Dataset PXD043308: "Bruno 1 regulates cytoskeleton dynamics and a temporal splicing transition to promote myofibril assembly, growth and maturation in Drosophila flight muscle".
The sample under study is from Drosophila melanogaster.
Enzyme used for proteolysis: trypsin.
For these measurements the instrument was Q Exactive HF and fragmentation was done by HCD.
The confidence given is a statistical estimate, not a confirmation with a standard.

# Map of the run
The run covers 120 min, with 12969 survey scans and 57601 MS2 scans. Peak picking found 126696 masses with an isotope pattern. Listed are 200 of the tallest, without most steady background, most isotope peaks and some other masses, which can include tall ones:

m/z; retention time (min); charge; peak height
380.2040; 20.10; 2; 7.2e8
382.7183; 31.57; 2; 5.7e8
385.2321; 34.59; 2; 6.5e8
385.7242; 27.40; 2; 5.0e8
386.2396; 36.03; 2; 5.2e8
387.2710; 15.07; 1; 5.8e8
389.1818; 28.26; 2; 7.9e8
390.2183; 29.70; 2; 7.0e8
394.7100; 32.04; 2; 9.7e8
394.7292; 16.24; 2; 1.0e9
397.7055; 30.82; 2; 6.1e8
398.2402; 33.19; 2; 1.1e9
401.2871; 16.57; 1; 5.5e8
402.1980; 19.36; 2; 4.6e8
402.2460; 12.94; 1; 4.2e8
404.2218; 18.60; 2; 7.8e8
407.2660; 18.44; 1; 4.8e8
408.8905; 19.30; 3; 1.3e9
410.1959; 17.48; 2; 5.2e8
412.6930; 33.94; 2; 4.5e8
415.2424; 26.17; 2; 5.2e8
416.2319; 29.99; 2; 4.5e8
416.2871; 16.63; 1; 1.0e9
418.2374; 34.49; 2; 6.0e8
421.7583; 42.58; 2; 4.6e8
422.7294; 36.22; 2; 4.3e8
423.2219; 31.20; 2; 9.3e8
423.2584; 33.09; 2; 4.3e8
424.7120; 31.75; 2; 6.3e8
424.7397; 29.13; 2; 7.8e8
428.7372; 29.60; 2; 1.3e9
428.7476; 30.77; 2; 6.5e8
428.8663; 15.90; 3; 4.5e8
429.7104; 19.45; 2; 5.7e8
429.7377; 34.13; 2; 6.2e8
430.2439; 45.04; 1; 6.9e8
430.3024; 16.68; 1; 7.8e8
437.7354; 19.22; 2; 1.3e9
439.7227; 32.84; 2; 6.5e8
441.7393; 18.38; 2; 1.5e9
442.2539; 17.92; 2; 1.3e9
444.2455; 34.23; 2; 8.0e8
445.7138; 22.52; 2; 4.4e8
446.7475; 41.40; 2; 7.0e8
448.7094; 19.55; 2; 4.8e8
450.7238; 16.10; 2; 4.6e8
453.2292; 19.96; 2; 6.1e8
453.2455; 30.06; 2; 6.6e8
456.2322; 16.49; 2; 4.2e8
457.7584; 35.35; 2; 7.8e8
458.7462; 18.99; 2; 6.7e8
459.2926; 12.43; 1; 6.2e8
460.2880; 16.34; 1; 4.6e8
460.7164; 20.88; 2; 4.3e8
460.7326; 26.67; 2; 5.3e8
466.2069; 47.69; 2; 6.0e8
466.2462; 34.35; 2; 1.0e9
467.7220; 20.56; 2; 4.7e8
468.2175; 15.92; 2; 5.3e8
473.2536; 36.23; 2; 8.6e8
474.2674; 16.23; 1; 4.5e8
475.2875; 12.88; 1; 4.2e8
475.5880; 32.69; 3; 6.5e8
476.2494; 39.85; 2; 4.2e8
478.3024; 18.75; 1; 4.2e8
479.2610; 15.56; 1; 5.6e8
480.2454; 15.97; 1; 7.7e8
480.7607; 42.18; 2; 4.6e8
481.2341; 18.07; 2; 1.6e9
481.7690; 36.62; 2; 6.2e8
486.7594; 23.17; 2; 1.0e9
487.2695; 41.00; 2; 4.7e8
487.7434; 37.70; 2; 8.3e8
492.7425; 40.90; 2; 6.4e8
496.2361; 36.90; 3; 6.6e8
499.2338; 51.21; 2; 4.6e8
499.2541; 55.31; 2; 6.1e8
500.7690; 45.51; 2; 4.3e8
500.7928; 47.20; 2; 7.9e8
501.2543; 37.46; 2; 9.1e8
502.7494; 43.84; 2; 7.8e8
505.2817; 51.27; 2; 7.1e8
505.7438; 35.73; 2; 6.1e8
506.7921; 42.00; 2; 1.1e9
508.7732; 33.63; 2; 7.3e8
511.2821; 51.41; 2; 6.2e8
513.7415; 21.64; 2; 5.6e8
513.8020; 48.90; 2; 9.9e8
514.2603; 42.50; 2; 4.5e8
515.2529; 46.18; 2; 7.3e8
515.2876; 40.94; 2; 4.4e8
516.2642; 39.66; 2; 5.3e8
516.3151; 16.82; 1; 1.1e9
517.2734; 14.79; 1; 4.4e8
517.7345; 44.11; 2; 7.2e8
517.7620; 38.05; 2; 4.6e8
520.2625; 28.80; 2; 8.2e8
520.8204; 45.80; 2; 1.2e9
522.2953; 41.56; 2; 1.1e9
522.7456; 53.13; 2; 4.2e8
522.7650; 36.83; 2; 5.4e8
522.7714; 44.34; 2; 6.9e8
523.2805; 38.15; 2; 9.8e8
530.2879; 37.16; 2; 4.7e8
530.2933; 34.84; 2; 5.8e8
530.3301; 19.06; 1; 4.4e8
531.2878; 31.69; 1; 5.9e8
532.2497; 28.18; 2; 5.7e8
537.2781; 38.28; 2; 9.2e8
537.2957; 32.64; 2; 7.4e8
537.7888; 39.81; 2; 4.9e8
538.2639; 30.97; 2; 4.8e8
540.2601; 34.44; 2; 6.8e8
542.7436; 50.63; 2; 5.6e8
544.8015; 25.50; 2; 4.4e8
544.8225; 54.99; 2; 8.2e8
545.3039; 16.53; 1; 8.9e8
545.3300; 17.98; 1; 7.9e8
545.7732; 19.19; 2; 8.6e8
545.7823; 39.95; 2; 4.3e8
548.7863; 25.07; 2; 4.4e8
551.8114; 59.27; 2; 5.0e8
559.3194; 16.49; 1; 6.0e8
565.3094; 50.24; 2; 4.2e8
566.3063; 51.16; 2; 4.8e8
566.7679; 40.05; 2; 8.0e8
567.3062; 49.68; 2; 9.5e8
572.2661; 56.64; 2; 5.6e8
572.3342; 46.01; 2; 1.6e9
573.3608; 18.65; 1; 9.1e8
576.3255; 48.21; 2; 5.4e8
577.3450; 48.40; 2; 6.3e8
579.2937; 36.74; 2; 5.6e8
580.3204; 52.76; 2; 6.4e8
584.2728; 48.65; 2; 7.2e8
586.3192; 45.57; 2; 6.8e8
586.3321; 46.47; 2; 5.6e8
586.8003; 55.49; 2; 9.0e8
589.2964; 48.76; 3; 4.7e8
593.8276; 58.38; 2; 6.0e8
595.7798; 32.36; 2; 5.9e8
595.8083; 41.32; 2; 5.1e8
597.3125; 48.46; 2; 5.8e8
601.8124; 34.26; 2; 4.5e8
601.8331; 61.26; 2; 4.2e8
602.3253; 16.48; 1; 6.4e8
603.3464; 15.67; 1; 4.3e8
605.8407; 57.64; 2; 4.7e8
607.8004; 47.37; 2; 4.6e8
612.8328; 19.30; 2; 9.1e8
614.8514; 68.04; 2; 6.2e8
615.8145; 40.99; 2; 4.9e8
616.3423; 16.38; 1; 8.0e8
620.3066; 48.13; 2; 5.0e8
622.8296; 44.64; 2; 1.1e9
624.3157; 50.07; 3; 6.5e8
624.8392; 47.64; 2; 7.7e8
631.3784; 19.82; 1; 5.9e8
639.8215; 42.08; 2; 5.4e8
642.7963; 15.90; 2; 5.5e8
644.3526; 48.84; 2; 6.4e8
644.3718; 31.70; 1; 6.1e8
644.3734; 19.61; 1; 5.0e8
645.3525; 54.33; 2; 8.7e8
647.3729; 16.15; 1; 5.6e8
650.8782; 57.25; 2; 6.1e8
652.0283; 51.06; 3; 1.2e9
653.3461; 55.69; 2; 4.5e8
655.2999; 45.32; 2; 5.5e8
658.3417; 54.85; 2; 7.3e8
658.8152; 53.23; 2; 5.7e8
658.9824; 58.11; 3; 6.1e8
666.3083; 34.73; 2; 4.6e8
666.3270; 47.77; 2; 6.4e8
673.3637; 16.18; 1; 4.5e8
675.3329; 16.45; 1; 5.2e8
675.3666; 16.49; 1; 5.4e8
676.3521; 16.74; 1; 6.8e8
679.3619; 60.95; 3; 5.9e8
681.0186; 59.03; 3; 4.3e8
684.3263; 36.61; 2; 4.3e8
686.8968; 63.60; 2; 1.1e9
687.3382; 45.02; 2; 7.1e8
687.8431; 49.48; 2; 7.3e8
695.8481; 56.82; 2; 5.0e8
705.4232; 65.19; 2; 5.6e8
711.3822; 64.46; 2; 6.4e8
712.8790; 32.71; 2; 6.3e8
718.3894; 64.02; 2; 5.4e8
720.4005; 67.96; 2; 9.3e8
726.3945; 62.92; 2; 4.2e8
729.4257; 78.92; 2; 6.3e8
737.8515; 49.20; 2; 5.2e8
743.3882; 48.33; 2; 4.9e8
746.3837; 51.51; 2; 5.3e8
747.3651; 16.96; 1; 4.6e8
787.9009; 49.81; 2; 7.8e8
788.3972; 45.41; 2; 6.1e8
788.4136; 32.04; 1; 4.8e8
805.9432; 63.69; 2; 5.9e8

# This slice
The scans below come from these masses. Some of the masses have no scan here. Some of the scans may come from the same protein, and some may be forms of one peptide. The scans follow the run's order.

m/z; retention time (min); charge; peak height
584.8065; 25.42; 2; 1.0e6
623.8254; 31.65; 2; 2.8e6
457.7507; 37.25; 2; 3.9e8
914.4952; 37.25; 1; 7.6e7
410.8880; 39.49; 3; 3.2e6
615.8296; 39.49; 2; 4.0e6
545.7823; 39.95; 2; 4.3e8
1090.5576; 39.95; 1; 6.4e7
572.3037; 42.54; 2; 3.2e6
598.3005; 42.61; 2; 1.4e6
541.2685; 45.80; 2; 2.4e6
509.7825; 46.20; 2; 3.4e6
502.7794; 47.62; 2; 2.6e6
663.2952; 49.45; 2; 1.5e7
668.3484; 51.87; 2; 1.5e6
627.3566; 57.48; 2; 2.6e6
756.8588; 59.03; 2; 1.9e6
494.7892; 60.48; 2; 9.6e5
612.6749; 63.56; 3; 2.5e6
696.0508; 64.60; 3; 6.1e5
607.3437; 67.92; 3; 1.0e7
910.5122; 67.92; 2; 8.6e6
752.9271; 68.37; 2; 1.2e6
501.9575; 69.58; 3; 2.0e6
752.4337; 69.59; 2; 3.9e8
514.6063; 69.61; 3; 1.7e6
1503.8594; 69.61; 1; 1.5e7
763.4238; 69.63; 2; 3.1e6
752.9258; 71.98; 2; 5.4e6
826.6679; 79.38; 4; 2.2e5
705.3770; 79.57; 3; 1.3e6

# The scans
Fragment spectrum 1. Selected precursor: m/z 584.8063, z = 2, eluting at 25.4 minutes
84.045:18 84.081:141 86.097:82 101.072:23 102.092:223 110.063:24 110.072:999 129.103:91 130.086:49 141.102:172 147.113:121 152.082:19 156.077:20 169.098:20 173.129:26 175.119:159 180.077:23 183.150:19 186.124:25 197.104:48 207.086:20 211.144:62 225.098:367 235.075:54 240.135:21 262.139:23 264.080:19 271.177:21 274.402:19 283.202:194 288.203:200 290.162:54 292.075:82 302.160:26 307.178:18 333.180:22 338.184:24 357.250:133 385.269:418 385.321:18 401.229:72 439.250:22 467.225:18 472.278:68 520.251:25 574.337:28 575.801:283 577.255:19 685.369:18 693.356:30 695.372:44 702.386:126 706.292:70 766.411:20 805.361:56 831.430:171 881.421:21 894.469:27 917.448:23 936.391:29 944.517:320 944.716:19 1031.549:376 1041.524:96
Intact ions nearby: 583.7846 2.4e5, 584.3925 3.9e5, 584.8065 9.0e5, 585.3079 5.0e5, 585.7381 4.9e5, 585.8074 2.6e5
Marked peaks:
mz,ion
175.119,y1 +R
288.203,y2 +L
574.337,y5 +QSA
702.386,y6 +Q
831.430,y7 +E
944.517,y8 +L
1031.549,y9 +S
225.098,b2 +HS
338.184,b3 +L
467.225,b4 +E
881.421,b8
271.177,y2-NH3
685.369,y6-NH3
207.086,b2-H2O
197.104,a2
575.801,p-H2O²⁺
84.045,immonium E-H2O
86.097,immonium L/I
101.072,immonium Q
110.072,immonium H
Proposed sequence: HSLEQQSALR, 99%
Source protein: CDP-diacylglycerol--glycerol-3-phosphate 3-phosphatidyltransferase (PGS1, Q8SYL0)

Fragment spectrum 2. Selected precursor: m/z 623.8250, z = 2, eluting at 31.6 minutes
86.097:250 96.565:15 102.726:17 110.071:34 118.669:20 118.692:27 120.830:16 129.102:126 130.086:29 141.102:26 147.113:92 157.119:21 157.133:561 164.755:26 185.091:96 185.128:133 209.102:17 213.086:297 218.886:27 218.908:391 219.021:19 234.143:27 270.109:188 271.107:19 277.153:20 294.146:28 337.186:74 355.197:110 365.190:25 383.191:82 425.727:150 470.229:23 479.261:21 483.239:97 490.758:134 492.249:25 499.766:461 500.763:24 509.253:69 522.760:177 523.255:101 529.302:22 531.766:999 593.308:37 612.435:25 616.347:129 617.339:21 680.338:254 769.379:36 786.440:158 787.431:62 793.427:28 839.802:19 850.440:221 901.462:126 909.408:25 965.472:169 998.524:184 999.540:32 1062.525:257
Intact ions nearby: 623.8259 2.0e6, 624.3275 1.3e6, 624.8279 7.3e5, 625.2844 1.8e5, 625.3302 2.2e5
Marked peaks:
mz,ion
147.113,y1 +K
294.146,y2 +M(+15.99)
479.261,y3 +K(+57.02)
593.308,y4 +N
680.338,y5 +S
793.427,y6 +L
850.440,y7 +G
425.727,y7²⁺
965.472,y8 +D
483.239,y8²⁺
1062.525,y9 +P
531.766,y9²⁺
185.128,b2 +AL
129.102,y1-H2O
130.086,y1-NH3
998.524,y9-CH4SO
499.766,y9-CH4SO²⁺
522.760,y9-H2O²⁺
523.255,y9-NH3²⁺
157.133,a2
185.091,int PD-CO
213.086,int PD
270.109,int PDG
383.191,int LPDG
86.097,immonium L/I
Proposed sequence: ALPDGLSNK(+57.02)M(+15.99)K, 75%
Source protein: Cytochrome c oxidase subunit 7A-like 2, isoform A (COX7AL2, Q6IHY5), if the peptide is right

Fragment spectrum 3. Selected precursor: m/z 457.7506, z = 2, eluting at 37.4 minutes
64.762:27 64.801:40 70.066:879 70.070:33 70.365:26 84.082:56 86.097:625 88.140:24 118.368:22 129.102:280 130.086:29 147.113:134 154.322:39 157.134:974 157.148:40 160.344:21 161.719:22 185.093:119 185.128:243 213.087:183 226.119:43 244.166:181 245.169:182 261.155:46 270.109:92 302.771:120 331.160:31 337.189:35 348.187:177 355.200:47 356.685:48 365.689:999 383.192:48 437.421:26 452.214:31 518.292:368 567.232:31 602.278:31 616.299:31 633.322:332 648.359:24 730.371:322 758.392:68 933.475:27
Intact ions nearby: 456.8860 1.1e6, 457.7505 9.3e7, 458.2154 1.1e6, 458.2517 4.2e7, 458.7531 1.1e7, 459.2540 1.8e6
Marked peaks:
mz,ion
147.113,y1 +K
261.155,y2 +N
348.187,y3 +S
518.292,y5 +GL
633.322,y6 +D
730.371,y7 +P
365.689,y7²⁺
185.128,b2 +AL
129.102,y1-H2O
130.086,y1-NH3
331.160,y3-NH3
356.685,y7-H2O²⁺
157.134,a2
185.093,int PD-CO
213.087,int PD
270.109,int PDG
383.192,int LPDG
70.066,immonium P
84.082,immonium K-NH3
86.097,immonium L/I
Proposed sequence: ALPDGLSNK, 99%
Source protein: Cytochrome c oxidase subunit 7A-like 2, isoform A (COX7AL2, Q6IHY5)

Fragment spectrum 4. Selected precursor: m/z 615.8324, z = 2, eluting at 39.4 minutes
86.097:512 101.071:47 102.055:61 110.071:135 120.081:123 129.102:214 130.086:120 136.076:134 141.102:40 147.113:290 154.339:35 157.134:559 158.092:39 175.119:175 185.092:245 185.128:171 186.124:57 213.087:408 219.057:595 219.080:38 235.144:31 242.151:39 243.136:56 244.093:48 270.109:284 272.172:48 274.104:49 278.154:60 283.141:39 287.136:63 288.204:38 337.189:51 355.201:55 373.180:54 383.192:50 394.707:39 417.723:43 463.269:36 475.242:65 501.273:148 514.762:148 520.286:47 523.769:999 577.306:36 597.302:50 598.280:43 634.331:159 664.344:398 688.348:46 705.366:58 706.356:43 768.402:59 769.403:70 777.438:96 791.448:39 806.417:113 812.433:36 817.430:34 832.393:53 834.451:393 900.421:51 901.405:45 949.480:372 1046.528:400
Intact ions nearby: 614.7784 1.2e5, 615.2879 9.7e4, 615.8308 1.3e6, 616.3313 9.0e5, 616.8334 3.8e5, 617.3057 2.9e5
Compared with scan 3, this peptide measures about 316.16 Da heavier. Shared peaks include that scan's b2 and y1. Moved by the same mass: scan 3's y2 to 577.306 (y4 here), y3 to 664.344 (y5 here), y5 to 834.451 (y7 here), y6 to 949.480 (y8 here), y7 to 1046.528 (y9 here).
Marked peaks:
mz,ion
147.113,y1 +K
278.154,y2 +M
463.269,y3 +K(+57.02)
577.306,y4 +N
664.344,y5 +S
777.438,y6 +L
834.451,y7 +G
417.723,y7²⁺
949.480,y8 +D
475.242,y8²⁺
1046.528,y9 +P
523.769,y9²⁺
185.128,b2 +AL
129.102,y1-H2O
130.086,y1-NH3
817.430,y7-NH3
514.762,y9-H2O²⁺
157.134,a2
185.092,int PD-CO
213.087,int PD
270.109,int PDG
383.192,int LPDG
86.097,immonium L/I
Proposed sequence: ALPDGLSNK(+57.02)MK, 75%
Source protein: Cytochrome c oxidase subunit 7A-like 2, isoform A (COX7AL2, Q6IHY5), if the peptide is right

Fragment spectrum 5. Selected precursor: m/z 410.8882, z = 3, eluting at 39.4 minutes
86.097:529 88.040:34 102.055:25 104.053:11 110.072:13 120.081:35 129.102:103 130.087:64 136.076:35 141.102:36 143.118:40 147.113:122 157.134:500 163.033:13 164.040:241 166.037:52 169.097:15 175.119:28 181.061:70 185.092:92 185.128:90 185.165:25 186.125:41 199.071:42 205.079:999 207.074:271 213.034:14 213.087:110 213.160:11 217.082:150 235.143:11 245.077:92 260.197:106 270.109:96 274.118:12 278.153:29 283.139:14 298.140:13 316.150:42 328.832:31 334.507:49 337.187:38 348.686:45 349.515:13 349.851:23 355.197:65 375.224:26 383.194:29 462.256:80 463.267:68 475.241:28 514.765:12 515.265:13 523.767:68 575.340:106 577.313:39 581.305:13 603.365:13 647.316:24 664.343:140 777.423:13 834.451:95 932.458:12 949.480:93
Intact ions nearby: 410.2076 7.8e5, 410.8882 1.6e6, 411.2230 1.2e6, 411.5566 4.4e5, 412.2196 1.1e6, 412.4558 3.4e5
Compared with scan 3, the neutral mass is about 316.16 Da heavier. The peaks in common include scan 3's b2 and y1. Moved by the same mass, divided by the ion's charge: that scan's y2 to 577.313 (y4 here), y3 to 664.343 (y5 here), y5 to 834.451 (y7 here), y6 to 949.480 (y8 here), y7²⁺ to 523.767 (y9²⁺ here).
Marked peaks:
mz,ion
147.113,y1 +K
278.153,y2 +M
463.267,y3 +K(+57.02)
577.313,y4 +N
664.343,y5 +S
777.423,y6 +L
834.451,y7 +G
949.480,y8 +D
475.241,y8²⁺
523.767,y9²⁺ +P
349.515,y9³⁺
185.128,b2 +AL
129.102,y1-H2O
130.087,y1-NH3
647.316,y5-NH3
932.458,y8-NH3
514.765,y9-H2O²⁺
157.134,a2
270.109,int PDG
383.194,int LPDG
86.097,immonium L/I
88.040,immonium D
104.053,immonium M
515.265,y9-H2O²⁺ iso1
Proposed sequence: ALPDGLSNK(+57.02)MK, 90%
Source protein: Cytochrome c oxidase subunit 7A-like 2, isoform A (COX7AL2, Q6IHY5)

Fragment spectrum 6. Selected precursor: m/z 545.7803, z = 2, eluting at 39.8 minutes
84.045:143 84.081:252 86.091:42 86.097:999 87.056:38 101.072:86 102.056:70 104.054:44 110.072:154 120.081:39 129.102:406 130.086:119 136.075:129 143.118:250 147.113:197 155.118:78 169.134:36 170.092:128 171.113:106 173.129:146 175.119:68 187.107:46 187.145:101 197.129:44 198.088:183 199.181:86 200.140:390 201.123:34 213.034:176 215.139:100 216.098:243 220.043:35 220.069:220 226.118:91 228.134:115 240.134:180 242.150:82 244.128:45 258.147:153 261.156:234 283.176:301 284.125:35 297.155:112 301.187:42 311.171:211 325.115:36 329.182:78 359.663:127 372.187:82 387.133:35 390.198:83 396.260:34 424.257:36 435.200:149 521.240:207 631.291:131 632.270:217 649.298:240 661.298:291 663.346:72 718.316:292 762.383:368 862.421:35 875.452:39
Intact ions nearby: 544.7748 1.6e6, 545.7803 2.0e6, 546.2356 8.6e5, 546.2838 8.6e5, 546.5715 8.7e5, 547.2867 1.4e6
Marked peaks:
mz,ion
147.113,y1 +K
261.156,y2 +N
390.198,y3 +E
521.240,y4 +M
649.298,y5 +Q
762.383,y6 +I
216.098,b3 +GGT
329.182,b4 +L
129.102,y1-H2O
130.086,y1-NH3
244.128,y2-NH3
372.187,y3-H2O
631.291,y5-H2O
632.270,y5-NH3
198.088,b3-H2O
311.171,b4-H2O
424.257,b5-H2O
87.056,a2
301.187,a4
187.145,int TL-CO
197.129,int TL-H2O
215.139,int TL
242.150,int IQ
84.045,immonium E-H2O
84.081,immonium K-NH3
86.097,immonium L/I
101.072,immonium Q
102.056,immonium E
104.054,immonium M
Proposed sequence: GGTLIQMENK, 99%
Source protein: UTP--glucose-1-phosphate uridylyltransferase (Ugp, Q9VSW2)

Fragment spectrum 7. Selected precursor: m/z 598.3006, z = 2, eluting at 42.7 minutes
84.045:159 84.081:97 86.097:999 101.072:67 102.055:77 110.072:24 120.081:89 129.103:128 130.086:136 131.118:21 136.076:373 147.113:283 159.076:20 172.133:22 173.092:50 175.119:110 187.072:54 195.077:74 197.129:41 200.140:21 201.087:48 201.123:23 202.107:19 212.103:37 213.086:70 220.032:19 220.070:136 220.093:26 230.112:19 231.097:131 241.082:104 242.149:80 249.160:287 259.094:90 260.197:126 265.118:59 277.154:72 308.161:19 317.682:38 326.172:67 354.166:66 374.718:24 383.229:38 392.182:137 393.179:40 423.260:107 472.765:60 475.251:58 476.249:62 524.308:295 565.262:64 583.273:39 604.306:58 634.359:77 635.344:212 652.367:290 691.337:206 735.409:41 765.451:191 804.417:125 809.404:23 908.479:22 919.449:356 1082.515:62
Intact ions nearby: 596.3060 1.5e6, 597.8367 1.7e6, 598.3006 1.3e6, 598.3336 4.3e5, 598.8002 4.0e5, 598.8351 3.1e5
Marked peaks:
mz,ion
175.119,y1 +R
476.249,y4 +TAE
604.306,y5 +Q
691.337,y6 +S
804.417,y7 +L
919.449,y8 +D
1082.515,y9 +Y
277.154,b2 +LY
392.182,b3 +D
249.160,a2
173.092,int TA
201.087,int AE
201.123,int LS
212.103,int QT-H2O
230.112,int QT
84.045,immonium E-H2O
86.097,immonium L/I
101.072,immonium Q
102.055,immonium E
136.076,immonium Y
Proposed sequence: LYDLSQTAER, 99%
Source protein: CDP-diacylglycerol--glycerol-3-phosphate 3-phosphatidyltransferase (PGS1, Q8SYL0)

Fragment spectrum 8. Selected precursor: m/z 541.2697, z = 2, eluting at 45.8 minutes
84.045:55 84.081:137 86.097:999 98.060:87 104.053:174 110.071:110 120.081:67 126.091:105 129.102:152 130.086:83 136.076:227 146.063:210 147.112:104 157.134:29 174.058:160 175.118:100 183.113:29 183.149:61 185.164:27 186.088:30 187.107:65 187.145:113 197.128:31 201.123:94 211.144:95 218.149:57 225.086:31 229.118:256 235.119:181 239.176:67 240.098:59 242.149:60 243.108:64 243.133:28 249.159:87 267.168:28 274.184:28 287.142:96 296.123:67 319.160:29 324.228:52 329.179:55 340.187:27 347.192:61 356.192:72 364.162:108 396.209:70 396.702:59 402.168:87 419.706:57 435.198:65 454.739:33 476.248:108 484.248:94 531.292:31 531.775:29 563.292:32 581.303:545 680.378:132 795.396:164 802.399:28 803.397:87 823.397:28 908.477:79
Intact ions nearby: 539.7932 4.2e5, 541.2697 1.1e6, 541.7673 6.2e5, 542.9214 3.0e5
Marked peaks:
mz,ion
147.112,y1 +K
218.149,y2 +A
347.192,y3 +E
484.248,y4 +H
581.303,y5 +P
680.378,y6 +V
795.396,y7 +D
908.477,y8 +L
454.739,y8²⁺
174.058,b1 +(+42.01)-M
287.142,b2 +L
402.168,b3 +D
129.102,y1-H2O
130.086,y1-NH3
201.123,y2-NH3
329.179,y3-H2O
563.292,y5-H2O
146.063,a1
197.128,int VP
229.118,int LD
235.119,int PH
364.162,int PHE
435.198,int PHEA
84.045,immonium E-H2O
84.081,immonium K-NH3
86.097,immonium L/I
104.053,immonium M
110.071,immonium H
Proposed sequence: (+42.01)-MLDVPHEAK, 99%
Source protein: UTP--glucose-1-phosphate uridylyltransferase (Ugp, Q9VSW2)

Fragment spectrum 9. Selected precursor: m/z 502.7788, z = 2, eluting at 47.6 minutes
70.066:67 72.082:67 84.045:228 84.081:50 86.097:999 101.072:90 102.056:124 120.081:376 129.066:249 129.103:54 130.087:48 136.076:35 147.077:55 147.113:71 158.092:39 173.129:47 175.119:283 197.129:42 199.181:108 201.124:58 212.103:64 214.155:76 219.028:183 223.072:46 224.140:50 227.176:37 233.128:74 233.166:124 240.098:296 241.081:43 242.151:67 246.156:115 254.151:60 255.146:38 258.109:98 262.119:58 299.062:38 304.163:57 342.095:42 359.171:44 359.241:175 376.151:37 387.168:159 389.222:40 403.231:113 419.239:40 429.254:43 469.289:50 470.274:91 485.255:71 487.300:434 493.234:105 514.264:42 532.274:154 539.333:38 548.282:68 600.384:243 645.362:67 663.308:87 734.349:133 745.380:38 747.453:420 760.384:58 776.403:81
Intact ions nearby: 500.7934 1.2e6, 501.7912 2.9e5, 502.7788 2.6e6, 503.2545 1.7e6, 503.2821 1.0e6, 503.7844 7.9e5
Marked peaks:
mz,ion
175.119,y1 +R
246.156,y2 +A
359.241,y3 +L
487.300,y4 +Q
600.384,y5 +I
747.453,y6 +F
258.109,b2 +EQ
158.092,y1-NH3
469.289,y4-H2O
470.274,y4-NH3
240.098,b2-H2O
241.081,b2-NH3
387.168,b3-H2O
102.056,a1
214.155,int IQ-CO
242.151,int IQ
389.222,int QFI
84.045,immonium E-H2O
86.097,immonium L/I
101.072,immonium Q
120.081,immonium F
Proposed sequence: EQFIQLAR, 99%
Source protein: CDP-diacylglycerol--glycerol-3-phosphate 3-phosphatidyltransferase (PGS1, Q8SYL0)

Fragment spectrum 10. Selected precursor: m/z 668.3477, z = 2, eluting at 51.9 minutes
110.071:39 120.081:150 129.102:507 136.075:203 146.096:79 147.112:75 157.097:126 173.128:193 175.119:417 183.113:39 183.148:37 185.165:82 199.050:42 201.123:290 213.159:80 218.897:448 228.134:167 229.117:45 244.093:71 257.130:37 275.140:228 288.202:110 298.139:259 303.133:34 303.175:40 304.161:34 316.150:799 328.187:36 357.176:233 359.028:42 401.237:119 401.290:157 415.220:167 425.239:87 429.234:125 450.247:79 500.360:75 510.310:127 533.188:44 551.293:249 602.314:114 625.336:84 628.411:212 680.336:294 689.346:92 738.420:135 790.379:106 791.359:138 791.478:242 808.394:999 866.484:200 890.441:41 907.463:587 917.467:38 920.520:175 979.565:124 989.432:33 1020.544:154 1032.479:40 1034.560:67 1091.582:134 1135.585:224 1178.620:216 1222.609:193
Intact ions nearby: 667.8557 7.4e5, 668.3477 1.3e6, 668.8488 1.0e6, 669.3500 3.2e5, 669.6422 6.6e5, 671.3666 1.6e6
Marked peaks:
mz,ion
175.119,y1 +R
303.175,y2 +Q
450.247,y3 +F
551.293,y4 +T
680.336,y5 +E
808.394,y6 +Q
907.463,y7 +V
1020.544,y8 +L
1222.609,y10 +SD
201.123,b2 +IS
316.150,b3 +D
429.234,b4 +L
790.379,y6-H2O
890.441,y7-NH3
183.113,b2-H2O
298.139,b3-H2O
173.128,a2
401.237,a4
185.165,int LV-CO
213.159,int LV
228.134,int VQ
229.117,int DL
328.187,int DLV
357.176,int VQE
415.220,int SDLV
120.081,immonium F
Proposed sequence: ISDLVQETFQR, 99%
Source protein: CDP-diacylglycerol--glycerol-3-phosphate 3-phosphatidyltransferase (PGS1, Q8SYL0)

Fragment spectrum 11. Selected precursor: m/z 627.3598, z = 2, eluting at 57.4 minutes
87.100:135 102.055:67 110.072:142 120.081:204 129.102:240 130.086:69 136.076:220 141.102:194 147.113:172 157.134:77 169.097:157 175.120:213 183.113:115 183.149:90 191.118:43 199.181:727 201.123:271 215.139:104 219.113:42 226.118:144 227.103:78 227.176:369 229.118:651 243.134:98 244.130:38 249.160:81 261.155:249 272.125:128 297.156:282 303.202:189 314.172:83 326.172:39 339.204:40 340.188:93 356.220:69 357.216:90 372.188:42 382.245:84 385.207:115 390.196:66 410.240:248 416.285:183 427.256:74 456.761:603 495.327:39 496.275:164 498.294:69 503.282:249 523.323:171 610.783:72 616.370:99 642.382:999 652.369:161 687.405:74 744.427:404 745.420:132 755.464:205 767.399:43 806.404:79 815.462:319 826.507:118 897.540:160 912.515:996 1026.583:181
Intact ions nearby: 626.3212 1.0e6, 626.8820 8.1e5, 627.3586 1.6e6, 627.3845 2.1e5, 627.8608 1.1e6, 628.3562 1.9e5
Marked peaks:
mz,ion
147.113,y1 +K
261.155,y2 +N
390.196,y3 +E
503.282,y4 +L
616.370,y5 +I
687.405,y6 +A
744.427,y7 +G
815.462,y8 +A
912.515,y9 +P
456.761,y9²⁺
229.118,b2 +ID
129.102,y1-H2O
130.086,y1-NH3
244.130,y2-NH3
372.188,y3-H2O
201.123,a2
226.118,int PAG
297.156,int PAGA
326.172,int DIP
339.204,int IPAG
356.220,int ILE
410.240,int PAGAI
427.256,int AILE
523.323,int PAGAIL
102.055,immonium E
Proposed sequence: IDIPAGAILENK, 99%
Source protein: UTP--glucose-1-phosphate uridylyltransferase (Ugp, Q9VSW2)

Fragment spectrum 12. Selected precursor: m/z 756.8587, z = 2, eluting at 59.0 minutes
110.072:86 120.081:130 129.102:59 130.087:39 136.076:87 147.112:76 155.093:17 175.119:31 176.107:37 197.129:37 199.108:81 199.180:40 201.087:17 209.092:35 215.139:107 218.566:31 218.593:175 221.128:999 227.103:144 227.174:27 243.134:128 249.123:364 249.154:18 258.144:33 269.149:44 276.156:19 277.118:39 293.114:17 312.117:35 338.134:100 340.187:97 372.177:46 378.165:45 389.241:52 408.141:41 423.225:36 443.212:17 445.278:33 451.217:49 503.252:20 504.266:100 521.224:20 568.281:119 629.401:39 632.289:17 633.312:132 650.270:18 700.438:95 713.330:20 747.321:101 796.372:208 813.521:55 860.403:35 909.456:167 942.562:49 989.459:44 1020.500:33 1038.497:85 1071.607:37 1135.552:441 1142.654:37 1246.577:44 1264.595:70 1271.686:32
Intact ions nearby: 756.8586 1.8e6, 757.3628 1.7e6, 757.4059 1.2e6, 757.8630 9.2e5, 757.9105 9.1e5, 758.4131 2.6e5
Marked peaks:
mz,ion
147.112,y1 +K
276.156,y2 +E
389.241,y3 +L
504.266,y4 +D
633.312,y5 +E
796.372,y6 +Y
909.456,y7 +L
1038.497,y8 +E
1135.552,y9 +P
568.281,y9²⁺
1264.595,y10 +E
249.123,b2 +TF
378.165,b3 +E
129.102,y1-H2O
130.087,y1-NH3
258.144,y2-H2O
1246.577,y10-H2O
221.128,a2
199.108,int EP-CO
209.092,int EP-H2O
215.139,int EL-CO
227.103,int EP
243.134,int EL
277.118,int FE
293.114,int YE
340.187,int PEL
408.141,int YED
503.252,int PELY
521.224,int LYED
632.289,int PELYE
747.321,int PELYED
120.081,immonium F
136.076,immonium Y
Proposed sequence: TFEPELYEDLEK, 99%
Source protein: Sideroflexin-2 (Sfxn2, Q9VVW3)

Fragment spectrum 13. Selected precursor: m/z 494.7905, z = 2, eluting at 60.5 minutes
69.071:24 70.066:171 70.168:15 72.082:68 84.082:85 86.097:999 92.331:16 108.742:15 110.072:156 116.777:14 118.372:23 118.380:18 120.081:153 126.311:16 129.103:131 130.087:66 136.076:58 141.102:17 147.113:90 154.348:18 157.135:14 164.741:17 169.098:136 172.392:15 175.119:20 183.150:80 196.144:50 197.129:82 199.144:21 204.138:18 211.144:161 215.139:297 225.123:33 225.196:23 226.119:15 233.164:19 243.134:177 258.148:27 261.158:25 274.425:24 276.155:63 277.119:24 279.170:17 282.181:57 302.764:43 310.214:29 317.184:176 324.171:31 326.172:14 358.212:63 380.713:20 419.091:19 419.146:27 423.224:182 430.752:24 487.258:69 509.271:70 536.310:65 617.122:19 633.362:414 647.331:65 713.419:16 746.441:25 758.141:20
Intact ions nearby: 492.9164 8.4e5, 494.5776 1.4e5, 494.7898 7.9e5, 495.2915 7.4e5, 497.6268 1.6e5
Marked peaks:
mz,ion
147.113,y1 +K
276.155,y2 +E
423.224,y3 +F
536.310,y4 +L
633.362,y5 +P
317.184,y5²⁺
746.441,y6 +I
243.134,b2 +EL
713.419,b6
129.103,y1-H2O
130.087,y1-NH3
258.148,y2-H2O
225.123,b2-H2O
215.139,a2
183.150,int IP-CO
211.144,int IP
233.164,int LF-CO
261.158,int LF
277.119,int FE
358.212,int PLF
487.258,int PLFE
70.066,immonium P
84.082,immonium K-NH3
86.097,immonium L/I
120.081,immonium F
Proposed sequence: ELIPLFEK, 99%
Source protein: Phosphatase Herzog (hzg, M9PFN0)

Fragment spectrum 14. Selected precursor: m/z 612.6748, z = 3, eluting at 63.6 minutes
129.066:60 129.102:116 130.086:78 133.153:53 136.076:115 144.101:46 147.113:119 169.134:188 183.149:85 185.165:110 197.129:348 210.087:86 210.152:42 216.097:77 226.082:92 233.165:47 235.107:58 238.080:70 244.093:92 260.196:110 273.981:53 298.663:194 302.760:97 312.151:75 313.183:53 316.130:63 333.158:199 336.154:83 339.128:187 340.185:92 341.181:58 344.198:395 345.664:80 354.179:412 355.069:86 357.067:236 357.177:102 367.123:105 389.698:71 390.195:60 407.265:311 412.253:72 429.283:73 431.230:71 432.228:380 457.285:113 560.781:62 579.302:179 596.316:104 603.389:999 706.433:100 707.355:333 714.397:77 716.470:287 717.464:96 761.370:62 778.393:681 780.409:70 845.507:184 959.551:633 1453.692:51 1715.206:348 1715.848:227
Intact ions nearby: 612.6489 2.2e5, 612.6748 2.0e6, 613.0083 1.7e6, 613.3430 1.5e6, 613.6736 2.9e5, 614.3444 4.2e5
Marked peaks:
mz,ion
147.113,y1 +K
260.196,y2 +L
407.265,y3 +F
603.389,y5 +PV
716.470,y6 +L
845.507,y7 +E
959.551,y8 +N
333.158,b2 +M(+15.99)K(+57.02)
432.228,b3 +V
579.302,b4 +F
707.355,b5 +Q
354.179,b5²⁺
778.393,b6 +A
389.698,b6²⁺
560.781,b9²⁺ +VNE
129.102,y1-H2O
130.086,y1-NH3
316.130,b2-NH3
345.664,b5-NH3²⁺
714.397,b6-CH4SO
761.370,b6-NH3
780.409,b13-NH3²⁺
169.134,int PV-CO
197.129,int PV
216.097,int NE-CO
226.082,int NE-H2O
244.093,int NE
340.185,int ELP
344.198,int PVF
357.177,int NEL
Proposed sequence: M(+15.99)K(+57.02)VFQAVNELPVFLK, 40% / (+57.02)-M(+15.99)KVFQAVNELPVFLK, 35%
The site of the modification is ambiguous.
Source protein: Cytochrome c oxidase subunit 7A-like 2, isoform A (COX7AL2, Q6IHY5), if the peptide is right

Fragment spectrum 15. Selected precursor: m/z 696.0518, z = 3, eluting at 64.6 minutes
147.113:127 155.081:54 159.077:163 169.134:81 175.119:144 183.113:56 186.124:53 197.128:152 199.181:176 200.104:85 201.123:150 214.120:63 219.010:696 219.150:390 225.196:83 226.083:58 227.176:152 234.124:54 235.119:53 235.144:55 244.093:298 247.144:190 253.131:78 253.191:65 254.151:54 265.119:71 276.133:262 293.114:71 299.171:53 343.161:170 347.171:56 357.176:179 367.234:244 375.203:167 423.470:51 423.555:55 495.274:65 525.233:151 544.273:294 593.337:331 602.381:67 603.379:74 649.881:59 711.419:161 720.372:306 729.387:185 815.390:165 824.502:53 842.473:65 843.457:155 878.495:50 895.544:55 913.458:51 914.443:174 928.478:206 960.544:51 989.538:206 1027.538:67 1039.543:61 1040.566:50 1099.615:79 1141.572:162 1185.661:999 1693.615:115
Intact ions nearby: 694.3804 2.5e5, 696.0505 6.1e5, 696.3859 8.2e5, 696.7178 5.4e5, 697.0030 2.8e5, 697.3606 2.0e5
Marked peaks:
mz,ion
147.113,y1 +K
544.273,y6
729.387,y7 +K(+57.02)
842.473,y8 +L
989.538,y9 +F
495.274,y9²⁺
1185.661,y11 +PV
593.337,y11²⁺
649.881,y12²⁺ +L
247.144,b2 +VF
375.203,b3 +Q
219.150,a2
299.171,int QAV
343.161,int VNE
347.171,int FQA
357.176,int NEL
Proposed sequence: VFQAVNELPVFLK(+57.02)GGPADK, 75%
Source protein: Cytochrome c oxidase subunit 7A-like 2, isoform A (COX7AL2, Q6IHY5), if the peptide is right

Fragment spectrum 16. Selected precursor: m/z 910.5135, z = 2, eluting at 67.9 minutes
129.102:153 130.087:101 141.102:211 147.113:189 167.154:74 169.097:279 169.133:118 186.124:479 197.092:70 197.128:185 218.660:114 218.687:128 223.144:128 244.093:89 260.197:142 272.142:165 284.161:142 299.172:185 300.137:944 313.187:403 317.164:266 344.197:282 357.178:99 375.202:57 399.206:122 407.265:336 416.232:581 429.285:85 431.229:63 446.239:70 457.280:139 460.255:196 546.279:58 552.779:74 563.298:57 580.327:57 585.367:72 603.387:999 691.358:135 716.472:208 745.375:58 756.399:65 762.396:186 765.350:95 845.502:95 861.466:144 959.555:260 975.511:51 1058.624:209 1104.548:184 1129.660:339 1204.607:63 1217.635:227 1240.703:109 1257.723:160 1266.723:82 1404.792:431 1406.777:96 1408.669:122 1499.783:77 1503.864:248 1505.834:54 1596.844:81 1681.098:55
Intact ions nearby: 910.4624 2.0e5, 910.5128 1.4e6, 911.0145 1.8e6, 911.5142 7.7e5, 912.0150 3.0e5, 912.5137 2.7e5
Marked peaks:
mz,ion
147.113,y1 +K
260.197,y2 +L
407.265,y3 +F
603.387,y5 +PV
716.472,y6 +L
959.555,y8 +NE
1058.624,y9 +V
1129.660,y10 +A
1257.723,y11 +Q
1404.792,y12 +F
1503.864,y13 +V
317.164,b2 +MK(+57.02)
416.232,b3 +V
563.298,b4 +F
691.358,b5 +Q
762.396,b6 +A
861.466,b7 +V
975.511,b8 +N
1104.548,b9 +E
552.779,b9²⁺
1217.635,b10 +L
129.102,y1-H2O
130.087,y1-NH3
1240.703,y11-NH3
300.137,b2-NH3
399.206,b3-NH3
546.279,b4-NH3
745.375,b6-NH3
169.133,int PV-CO
197.128,int PV
244.093,int NE
299.172,int QAV
344.197,int PVF
357.178,int NEL
375.202,int VFQ
446.239,int VFQA
457.280,int LPVF
Proposed sequence: MK(+57.02)VFQAVNELPVFLK, 55% / (+57.02)-MKVFQAVNELPVFLK, 15%
The site of the modification is ambiguous.
Source protein: Cytochrome c oxidase subunit 7A-like 2, isoform A (COX7AL2, Q6IHY5), if the peptide is right

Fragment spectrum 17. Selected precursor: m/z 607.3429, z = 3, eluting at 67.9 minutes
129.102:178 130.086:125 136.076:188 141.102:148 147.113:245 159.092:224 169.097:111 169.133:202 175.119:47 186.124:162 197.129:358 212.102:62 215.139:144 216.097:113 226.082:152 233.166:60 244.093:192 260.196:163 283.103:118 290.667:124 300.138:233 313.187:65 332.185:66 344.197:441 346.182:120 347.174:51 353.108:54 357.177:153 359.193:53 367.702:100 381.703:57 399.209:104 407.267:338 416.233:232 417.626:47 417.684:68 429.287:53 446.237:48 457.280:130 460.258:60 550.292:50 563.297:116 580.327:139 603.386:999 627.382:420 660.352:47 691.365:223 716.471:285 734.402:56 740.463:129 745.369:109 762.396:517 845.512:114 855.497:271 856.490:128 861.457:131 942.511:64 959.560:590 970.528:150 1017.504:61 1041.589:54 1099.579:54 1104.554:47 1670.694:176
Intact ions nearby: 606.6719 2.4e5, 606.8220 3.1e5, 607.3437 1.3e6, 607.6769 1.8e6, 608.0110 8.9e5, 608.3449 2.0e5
Marked peaks:
mz,ion
147.113,y1 +K
260.196,y2 +L
407.267,y3 +F
603.386,y5 +PV
716.471,y6 +L
845.512,y7 +E
959.560,y8 +N
416.233,b3 +MK(+57.02)V
563.297,b4 +F
691.365,b5 +Q
346.182,b5²⁺
762.396,b6 +A
381.703,b6²⁺
861.457,b7 +V
1104.554,b9 +NE
129.102,y1-H2O
130.086,y1-NH3
1041.589,y9-NH3
300.138,b2-NH3
399.209,b3-NH3
745.369,b6-NH3
734.402,a6
169.133,int PV-CO
197.129,int PV
216.097,int NE-CO
226.082,int NE-H2O
244.093,int NE
344.197,int PVF
347.174,int FQA
357.177,int NEL
446.237,int VFQA
457.280,int LPVF
Proposed sequence: MK(+57.02)VFQAVNELPVFLK, 60% / (+57.02)-MKVFQAVNELPVFLK, 15%
The site of the modification is ambiguous.
Source protein: Cytochrome c oxidase subunit 7A-like 2, isoform A (COX7AL2, Q6IHY5), if the peptide is right

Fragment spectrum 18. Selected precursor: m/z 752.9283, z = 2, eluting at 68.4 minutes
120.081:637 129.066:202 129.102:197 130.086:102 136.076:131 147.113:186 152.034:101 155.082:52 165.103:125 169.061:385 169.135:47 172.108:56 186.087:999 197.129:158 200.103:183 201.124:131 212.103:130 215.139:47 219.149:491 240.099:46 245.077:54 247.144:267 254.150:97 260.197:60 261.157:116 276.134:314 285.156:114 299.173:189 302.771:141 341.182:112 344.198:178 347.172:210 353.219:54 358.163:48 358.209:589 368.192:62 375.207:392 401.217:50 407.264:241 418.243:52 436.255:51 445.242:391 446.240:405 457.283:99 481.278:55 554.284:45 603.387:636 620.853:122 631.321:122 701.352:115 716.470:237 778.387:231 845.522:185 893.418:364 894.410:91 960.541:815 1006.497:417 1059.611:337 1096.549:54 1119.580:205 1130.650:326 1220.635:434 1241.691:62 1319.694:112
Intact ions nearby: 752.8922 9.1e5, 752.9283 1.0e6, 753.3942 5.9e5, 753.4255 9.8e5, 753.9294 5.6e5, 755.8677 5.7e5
Marked peaks:
mz,ion
147.113,y1 +K
260.197,y2 +L
407.264,y3 +F
603.387,y5 +PV
716.470,y6 +L
845.522,y7 +E
960.541,y8 +N(+0.98)
1059.611,y9 +V
1130.650,y10 +A
247.144,b2 +VF
375.207,b3 +Q
446.240,b4 +A
129.102,y1-H2O
130.086,y1-NH3
620.853,y11-H2O²⁺
219.149,a2
418.243,a4
169.135,int PV-CO
172.108,int QA-CO
197.129,int PV
200.103,int QA
245.077,int N(+0.98)E
276.134,int FQ
299.173,int QAV
344.198,int PVF
347.172,int FQA
358.163,int N(+0.98)EL
457.283,int LPVF
120.081,immonium F
Proposed sequence: VFQAVN(+0.98)ELPVFLK, 99%
Source protein: Cytochrome c oxidase subunit 7A-like 2, isoform A (COX7AL2, Q6IHY5)

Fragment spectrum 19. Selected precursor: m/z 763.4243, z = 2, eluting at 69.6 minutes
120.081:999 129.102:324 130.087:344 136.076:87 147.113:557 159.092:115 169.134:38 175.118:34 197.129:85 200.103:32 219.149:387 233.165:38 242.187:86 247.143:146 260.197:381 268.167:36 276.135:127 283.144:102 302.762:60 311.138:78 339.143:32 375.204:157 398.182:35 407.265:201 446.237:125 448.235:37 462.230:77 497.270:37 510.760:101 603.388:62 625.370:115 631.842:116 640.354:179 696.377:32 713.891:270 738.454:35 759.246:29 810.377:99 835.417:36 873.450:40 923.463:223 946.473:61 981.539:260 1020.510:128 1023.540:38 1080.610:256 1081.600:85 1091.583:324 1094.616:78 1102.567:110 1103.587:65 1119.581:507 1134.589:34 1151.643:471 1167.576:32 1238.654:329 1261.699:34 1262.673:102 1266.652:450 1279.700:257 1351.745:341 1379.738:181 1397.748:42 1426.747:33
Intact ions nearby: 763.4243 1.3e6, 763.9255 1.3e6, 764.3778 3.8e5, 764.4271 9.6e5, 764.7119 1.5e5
Compared with scan 18, this peptide measures about 20.99 Da heavier. Shared peaks include that scan's b2, b3, b4, y1, y2, y3 and y5. Shifted by that mass: scan 18's y8 to 981.539, y9 to 1080.610, y10 to 1151.643.
Marked peaks:
mz,ion
147.113,y1 +K
260.197,y2 +L
407.265,y3 +F
603.388,y5 +PV
981.539,y8 +NE(+21.98)L
1080.610,y9 +V
1151.643,y10 +A
1279.700,y11 +Q
640.354,y11²⁺
713.891,y12²⁺ +F
247.143,b2 +VF
375.204,b3 +Q
446.237,b4 +A
810.377,b7 +VNE(+21.98)
923.463,b8 +L
1020.510,b9 +P
1119.581,b10 +V
1266.652,b11 +F
1379.738,b12 +L
129.102,y1-H2O
130.087,y1-NH3
242.187,y2-H2O
1261.699,y11-H2O
1262.673,y11-NH3
631.842,y11-NH3²⁺
1102.567,b10-NH3
219.149,a2
1091.583,a10
1238.654,a11
1351.745,a12
169.134,int PV-CO
197.129,int PV
200.103,int QA
276.135,int FQ
120.081,immonium F
Proposed sequence: VFQAVNELPVFLK + a sodium ion in place of a proton (+21.982 Da) (site open), 90%
Source protein: Cytochrome c oxidase subunit 7A-like 2, isoform A (COX7AL2, Q6IHY5)

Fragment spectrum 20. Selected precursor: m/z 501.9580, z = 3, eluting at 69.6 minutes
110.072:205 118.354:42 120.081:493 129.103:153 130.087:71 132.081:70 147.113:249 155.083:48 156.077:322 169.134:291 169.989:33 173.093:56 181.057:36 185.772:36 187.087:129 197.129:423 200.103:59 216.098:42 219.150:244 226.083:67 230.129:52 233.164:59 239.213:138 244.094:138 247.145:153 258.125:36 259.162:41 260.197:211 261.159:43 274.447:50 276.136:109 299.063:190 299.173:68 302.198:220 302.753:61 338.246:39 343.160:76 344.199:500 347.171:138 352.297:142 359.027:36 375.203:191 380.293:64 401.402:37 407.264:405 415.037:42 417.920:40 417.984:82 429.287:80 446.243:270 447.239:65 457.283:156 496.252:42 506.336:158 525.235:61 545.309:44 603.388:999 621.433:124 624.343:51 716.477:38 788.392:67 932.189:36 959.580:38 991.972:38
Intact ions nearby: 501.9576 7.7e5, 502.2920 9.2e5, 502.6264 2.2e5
Compared with scan 18, this peptide measures about 0.99 Da lighter. Shared peaks include scan 18's b2, b3, b4, y1, y2, y3, y5 and y6.
Marked peaks:
mz,ion
147.113,y1 +K
260.197,y2 +L
407.264,y3 +F
506.336,y4 +V
603.388,y5 +P
302.198,y5²⁺
716.477,y6 +L
247.145,b2 +VF
375.203,b3 +Q
446.243,b4 +A
545.309,b5 +V
788.392,b7 +NE
129.103,y1-H2O
130.087,y1-NH3
219.150,a2
169.134,int PV-CO
197.129,int PV
200.103,int QA
216.098,int NE-CO
226.083,int NE-H2O
233.164,int FL-CO
244.094,int NE
261.159,int FL
276.136,int FQ
299.173,int QAV
343.160,int VNE
344.199,int PVF
347.171,int FQA
457.283,int LPVF
120.081,immonium F
Proposed sequence: VFQAVNELPVFLK, 99%
Source protein: Cytochrome c oxidase subunit 7A-like 2, isoform A (COX7AL2, Q6IHY5)

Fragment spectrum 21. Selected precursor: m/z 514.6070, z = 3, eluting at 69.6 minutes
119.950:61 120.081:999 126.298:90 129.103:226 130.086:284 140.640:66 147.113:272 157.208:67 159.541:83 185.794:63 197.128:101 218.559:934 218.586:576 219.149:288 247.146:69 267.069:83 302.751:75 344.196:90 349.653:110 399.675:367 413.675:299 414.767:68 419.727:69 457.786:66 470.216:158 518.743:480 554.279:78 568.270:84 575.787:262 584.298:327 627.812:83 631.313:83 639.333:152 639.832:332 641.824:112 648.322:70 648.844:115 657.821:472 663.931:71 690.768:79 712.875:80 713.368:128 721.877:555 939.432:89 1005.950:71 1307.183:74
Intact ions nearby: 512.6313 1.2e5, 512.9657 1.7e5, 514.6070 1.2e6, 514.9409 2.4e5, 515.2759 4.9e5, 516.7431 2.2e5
Marked peaks:
mz,ion
147.113,y1 +K
721.877,y12²⁺
247.146,b2 +VF
939.432,b8
129.103,y1-H2O
130.086,y1-NH3
639.333,y11-H2O²⁺
639.832,y11-NH3²⁺
712.875,y12-H2O²⁺
713.368,y12-NH3²⁺
219.149,a2
120.081,immonium F
Proposed sequence: VFQAVNELPVFLK and a calcium ion in place of two protons (+37.947 Da), position not fixed by the fragments, 40%
Source protein: Cytochrome c oxidase subunit 7A-like 2, isoform A (COX7AL2, Q6IHY5), if the peptide is right

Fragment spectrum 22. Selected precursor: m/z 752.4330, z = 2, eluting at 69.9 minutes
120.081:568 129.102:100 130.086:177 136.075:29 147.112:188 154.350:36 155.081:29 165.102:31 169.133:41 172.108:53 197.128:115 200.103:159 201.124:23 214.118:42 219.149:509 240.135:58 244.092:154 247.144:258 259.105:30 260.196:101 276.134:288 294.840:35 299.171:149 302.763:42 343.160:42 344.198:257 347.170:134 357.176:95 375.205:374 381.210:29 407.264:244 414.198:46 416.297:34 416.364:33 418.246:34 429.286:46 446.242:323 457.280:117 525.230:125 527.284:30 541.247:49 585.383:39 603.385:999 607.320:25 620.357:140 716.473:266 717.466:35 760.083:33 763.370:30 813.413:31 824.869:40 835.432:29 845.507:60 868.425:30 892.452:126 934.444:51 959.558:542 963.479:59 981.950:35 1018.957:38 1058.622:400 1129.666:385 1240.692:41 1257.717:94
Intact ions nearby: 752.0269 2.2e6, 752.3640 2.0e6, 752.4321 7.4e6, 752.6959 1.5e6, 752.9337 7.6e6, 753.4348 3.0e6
The same neutral mass as scan 20, in a different charge state and at about the same time. Shared peaks include scan 20's b2, b3, b4, y1, y2, y3, y5 and y6.
Marked peaks:
mz,ion
147.112,y1 +K
260.196,y2 +L
407.264,y3 +F
603.385,y5 +PV
716.473,y6 +L
845.507,y7 +E
959.558,y8 +N
1058.622,y9 +V
1129.666,y10 +A
1257.717,y11 +Q
247.144,b2 +VF
375.205,b3 +Q
446.242,b4 +A
129.102,y1-H2O
130.086,y1-NH3
1240.692,y11-NH3
620.357,y11-H2O²⁺
219.149,a2
418.246,a4
169.133,int PV-CO
172.108,int QA-CO
197.128,int PV
200.103,int QA
214.118,int VN
244.092,int NE
276.134,int FQ
299.171,int QAV
343.160,int VNE
344.198,int PVF
347.170,int FQA
357.176,int NEL
414.198,int AVNE
457.280,int LPVF
120.081,immonium F
Proposed sequence: VFQAVNELPVFLK, 99%
Source protein: Cytochrome c oxidase subunit 7A-like 2, isoform A (COX7AL2, Q6IHY5)

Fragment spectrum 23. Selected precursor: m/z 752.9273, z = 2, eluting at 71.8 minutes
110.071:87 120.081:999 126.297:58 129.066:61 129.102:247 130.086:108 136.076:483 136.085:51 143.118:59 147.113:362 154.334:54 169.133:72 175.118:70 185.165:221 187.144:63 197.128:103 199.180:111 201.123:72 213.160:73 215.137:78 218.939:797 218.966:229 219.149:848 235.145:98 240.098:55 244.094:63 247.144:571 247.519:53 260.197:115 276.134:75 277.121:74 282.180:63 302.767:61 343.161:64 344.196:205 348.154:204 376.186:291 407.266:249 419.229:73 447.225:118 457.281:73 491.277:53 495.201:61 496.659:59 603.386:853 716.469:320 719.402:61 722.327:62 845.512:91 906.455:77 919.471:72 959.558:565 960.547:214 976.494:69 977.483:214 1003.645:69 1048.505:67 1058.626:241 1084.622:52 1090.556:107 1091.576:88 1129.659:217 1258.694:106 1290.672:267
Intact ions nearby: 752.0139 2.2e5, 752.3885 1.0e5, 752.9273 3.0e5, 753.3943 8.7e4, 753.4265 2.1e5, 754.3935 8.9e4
Same precursor as scan 18, but 3 min later. A modification may sit on another residue here, which would move the fragments between the two sites. Recurring here: scan 18's b2, y1, y2, y3, y5, y6 and y7.
Marked peaks:
mz,ion
147.113,y1 +K
260.197,y2 +L
407.266,y3 +F
603.386,y5 +PV
716.469,y6 +L
845.512,y7 +E
959.558,y8 +N
1058.626,y9 +V
1129.659,y10 +A
1258.694,y11 +Q(+0.98)
247.144,b2 +VF
376.186,b3 +Q(+0.98)
447.225,b4 +A
129.102,y1-H2O
130.086,y1-NH3
219.149,a2
419.229,a4
169.133,int PV-CO
197.128,int PV
244.094,int NE
277.121,int FQ(+0.98)
343.161,int VNE
344.196,int PVF
348.154,int FQ(+0.98)A
457.281,int LPVF
120.081,immonium F
Proposed sequence: VFQ(+0.98)AVNELPVFLK, 99%
Source protein: Cytochrome c oxidase subunit 7A-like 2, isoform A (COX7AL2, Q6IHY5)

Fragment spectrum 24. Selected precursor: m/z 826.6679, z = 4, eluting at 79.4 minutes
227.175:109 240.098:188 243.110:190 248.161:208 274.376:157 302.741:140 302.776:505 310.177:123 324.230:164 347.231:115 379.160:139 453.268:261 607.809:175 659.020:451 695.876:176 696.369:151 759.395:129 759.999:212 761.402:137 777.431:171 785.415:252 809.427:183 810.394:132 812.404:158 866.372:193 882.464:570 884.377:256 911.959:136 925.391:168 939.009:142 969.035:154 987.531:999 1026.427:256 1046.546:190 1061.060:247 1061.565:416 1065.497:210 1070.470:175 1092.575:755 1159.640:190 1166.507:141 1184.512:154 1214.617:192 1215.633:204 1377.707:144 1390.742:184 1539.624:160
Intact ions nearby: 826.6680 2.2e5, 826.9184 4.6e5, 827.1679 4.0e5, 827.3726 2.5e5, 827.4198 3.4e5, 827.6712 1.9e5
Marked peaks:
mz,ion
248.161,y2 +TK
347.231,y3 +V
785.415,y7
1092.575,y10 +GIH
1390.742,y13 +GQI
695.876,y13²⁺
761.402,y14²⁺ +M
882.464,y16²⁺ +LE
939.009,y17²⁺ +L
987.531,y18²⁺ +P
1061.060,y19²⁺ +F
884.377,b8
1070.470,b9 +W
240.098,b2-H2O
866.372,b8-H2O
1166.507,b10-NH3
227.175,int LL
243.110,int QN
324.230,int PLL
453.268,int PLLE
1061.565,y19²⁺ iso1
Proposed sequence: EQNPQADTWIFPLLEMGQIGIHHDSVVTK, 90%
Source protein: CDP-diacylglycerol--glycerol-3-phosphate 3-phosphatidyltransferase (PGS1, Q8SYL0)

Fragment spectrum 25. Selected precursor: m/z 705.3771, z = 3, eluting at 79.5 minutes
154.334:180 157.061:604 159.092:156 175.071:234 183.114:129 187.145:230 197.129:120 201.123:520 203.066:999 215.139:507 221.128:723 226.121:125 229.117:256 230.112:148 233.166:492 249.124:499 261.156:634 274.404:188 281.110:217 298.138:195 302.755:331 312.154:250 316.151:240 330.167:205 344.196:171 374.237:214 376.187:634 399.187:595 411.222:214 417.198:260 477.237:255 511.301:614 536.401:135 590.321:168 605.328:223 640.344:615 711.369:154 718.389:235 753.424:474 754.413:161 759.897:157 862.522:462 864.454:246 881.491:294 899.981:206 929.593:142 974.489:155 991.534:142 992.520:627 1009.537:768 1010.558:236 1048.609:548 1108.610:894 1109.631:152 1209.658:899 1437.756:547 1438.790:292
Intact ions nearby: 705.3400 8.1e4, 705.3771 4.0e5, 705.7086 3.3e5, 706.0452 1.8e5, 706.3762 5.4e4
Marked peaks:
mz,ion
261.156,y2 +NK
374.237,y3 +L
511.301,y4 +H
640.344,y5 +E
753.424,y6 +I
881.491,y7 +Q
1009.537,y8 +Q
1108.610,y9 +V
1209.658,y10 +T
605.328,y10²⁺
1437.756,y12 +DL
899.981,y15²⁺ +TFL
203.066,b2 +SD
316.151,b3 +L
417.198,b4 +T
864.454,y7-NH3
991.534,y8-H2O
992.520,y8-NH3
298.138,b3-H2O
399.187,b4-H2O
175.071,a2
183.114,int TV-H2O
187.145,int LT-CO
197.129,int LT-H2O
201.123,int TV
215.139,int LT
221.128,int TF-CO
229.117,int DL
249.124,int TF
312.154,int DLT-H2O
330.167,int DLT
376.187,int FLD
477.237,int DLTF
Proposed sequence: SDLTFLDLTVQQIEHLNK, 99%
Source protein: UTP--glucose-1-phosphate uridylyltransferase (Ugp, Q9VSW2)

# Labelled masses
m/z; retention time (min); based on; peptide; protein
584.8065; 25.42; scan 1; HSLEQQSALR; PGS1
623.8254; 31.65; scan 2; ALPDGLSNK(+57.02)M(+15.99)K (uncertain); COX7AL2, if the peptide is right
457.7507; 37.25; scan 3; ALPDGLSNK; COX7AL2
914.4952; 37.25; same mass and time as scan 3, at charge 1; ALPDGLSNK; COX7AL2
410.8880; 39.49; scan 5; ALPDGLSNK(+57.02)MK; COX7AL2
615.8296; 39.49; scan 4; ALPDGLSNK(+57.02)MK (uncertain); COX7AL2, if the peptide is right
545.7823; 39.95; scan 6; GGTLIQMENK; Ugp
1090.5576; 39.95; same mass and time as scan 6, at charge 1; GGTLIQMENK; Ugp
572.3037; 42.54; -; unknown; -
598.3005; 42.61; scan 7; LYDLSQTAER; PGS1
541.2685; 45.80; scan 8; (+42.01)-MLDVPHEAK; Ugp
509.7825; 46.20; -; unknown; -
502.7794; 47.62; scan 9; EQFIQLAR; PGS1
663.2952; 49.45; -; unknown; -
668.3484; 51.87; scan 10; ISDLVQETFQR; PGS1
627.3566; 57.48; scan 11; IDIPAGAILENK; Ugp
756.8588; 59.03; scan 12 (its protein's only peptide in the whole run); TFEPELYEDLEK; Sfxn2 (rests on one peptide)
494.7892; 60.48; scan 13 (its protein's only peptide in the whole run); ELIPLFEK; hzg (rests on one peptide)
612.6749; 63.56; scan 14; M(+15.99)K(+57.02)VFQAVNELPVFLK (only a guess); COX7AL2, if the peptide is right
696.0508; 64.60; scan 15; VFQAVNELPVFLK(+57.02)GGPADK (uncertain); COX7AL2, if the peptide is right
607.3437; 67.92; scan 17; MK(+57.02)VFQAVNELPVFLK (uncertain); COX7AL2, if the peptide is right
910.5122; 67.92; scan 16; MK(+57.02)VFQAVNELPVFLK (uncertain); COX7AL2, if the peptide is right
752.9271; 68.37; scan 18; VFQAVN(+0.98)ELPVFLK; COX7AL2
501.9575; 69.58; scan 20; VFQAVNELPVFLK; COX7AL2
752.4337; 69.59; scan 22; VFQAVNELPVFLK; COX7AL2
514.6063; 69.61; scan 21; VFQAVNELPVFLK and a calcium ion in place of two protons (+37.947 Da), position not fixed by the fragments (only a guess); COX7AL2, if the peptide is right
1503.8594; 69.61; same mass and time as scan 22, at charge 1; VFQAVNELPVFLK; COX7AL2
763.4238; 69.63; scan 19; VFQAVNELPVFLK + a sodium ion in place of a proton (+21.982 Da) (site open); COX7AL2
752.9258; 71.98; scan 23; VFQ(+0.98)AVNELPVFLK; COX7AL2
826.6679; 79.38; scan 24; EQNPQADTWIFPLLEMGQIGIHHDSVVTK; PGS1
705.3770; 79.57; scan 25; SDLTFLDLTVQQIEHLNK; Ugp

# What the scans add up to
- Scans 1, 7, 9, 10 and 24: 5 peptides of CDP-diacylglycerol--glycerol-3-phosphate 3-phosphatidyltransferase (PGS1, Q8SYL0). These scans cover residues 108-117, 256-263, 266-276, 282-310 and 463-472 of its 494 residues.
- Scans 3, 5, 18, 19, 20, 22 and 23: 3 peptides of Cytochrome c oxidase subunit 7A-like 2, isoform A (COX7AL2, Q6IHY5). These scans cover residues 2-25 of its 62 residues. Scans 2, 4, 14, 15, 16, 17 and 21 may belong here too.
- Scans 6, 8, 11 and 25: 4 peptides of UTP--glucose-1-phosphate uridylyltransferase (Ugp, Q9VSW2). These scans cover residues 1-9, 138-155, 296-305 and 491-502 of its 513 residues.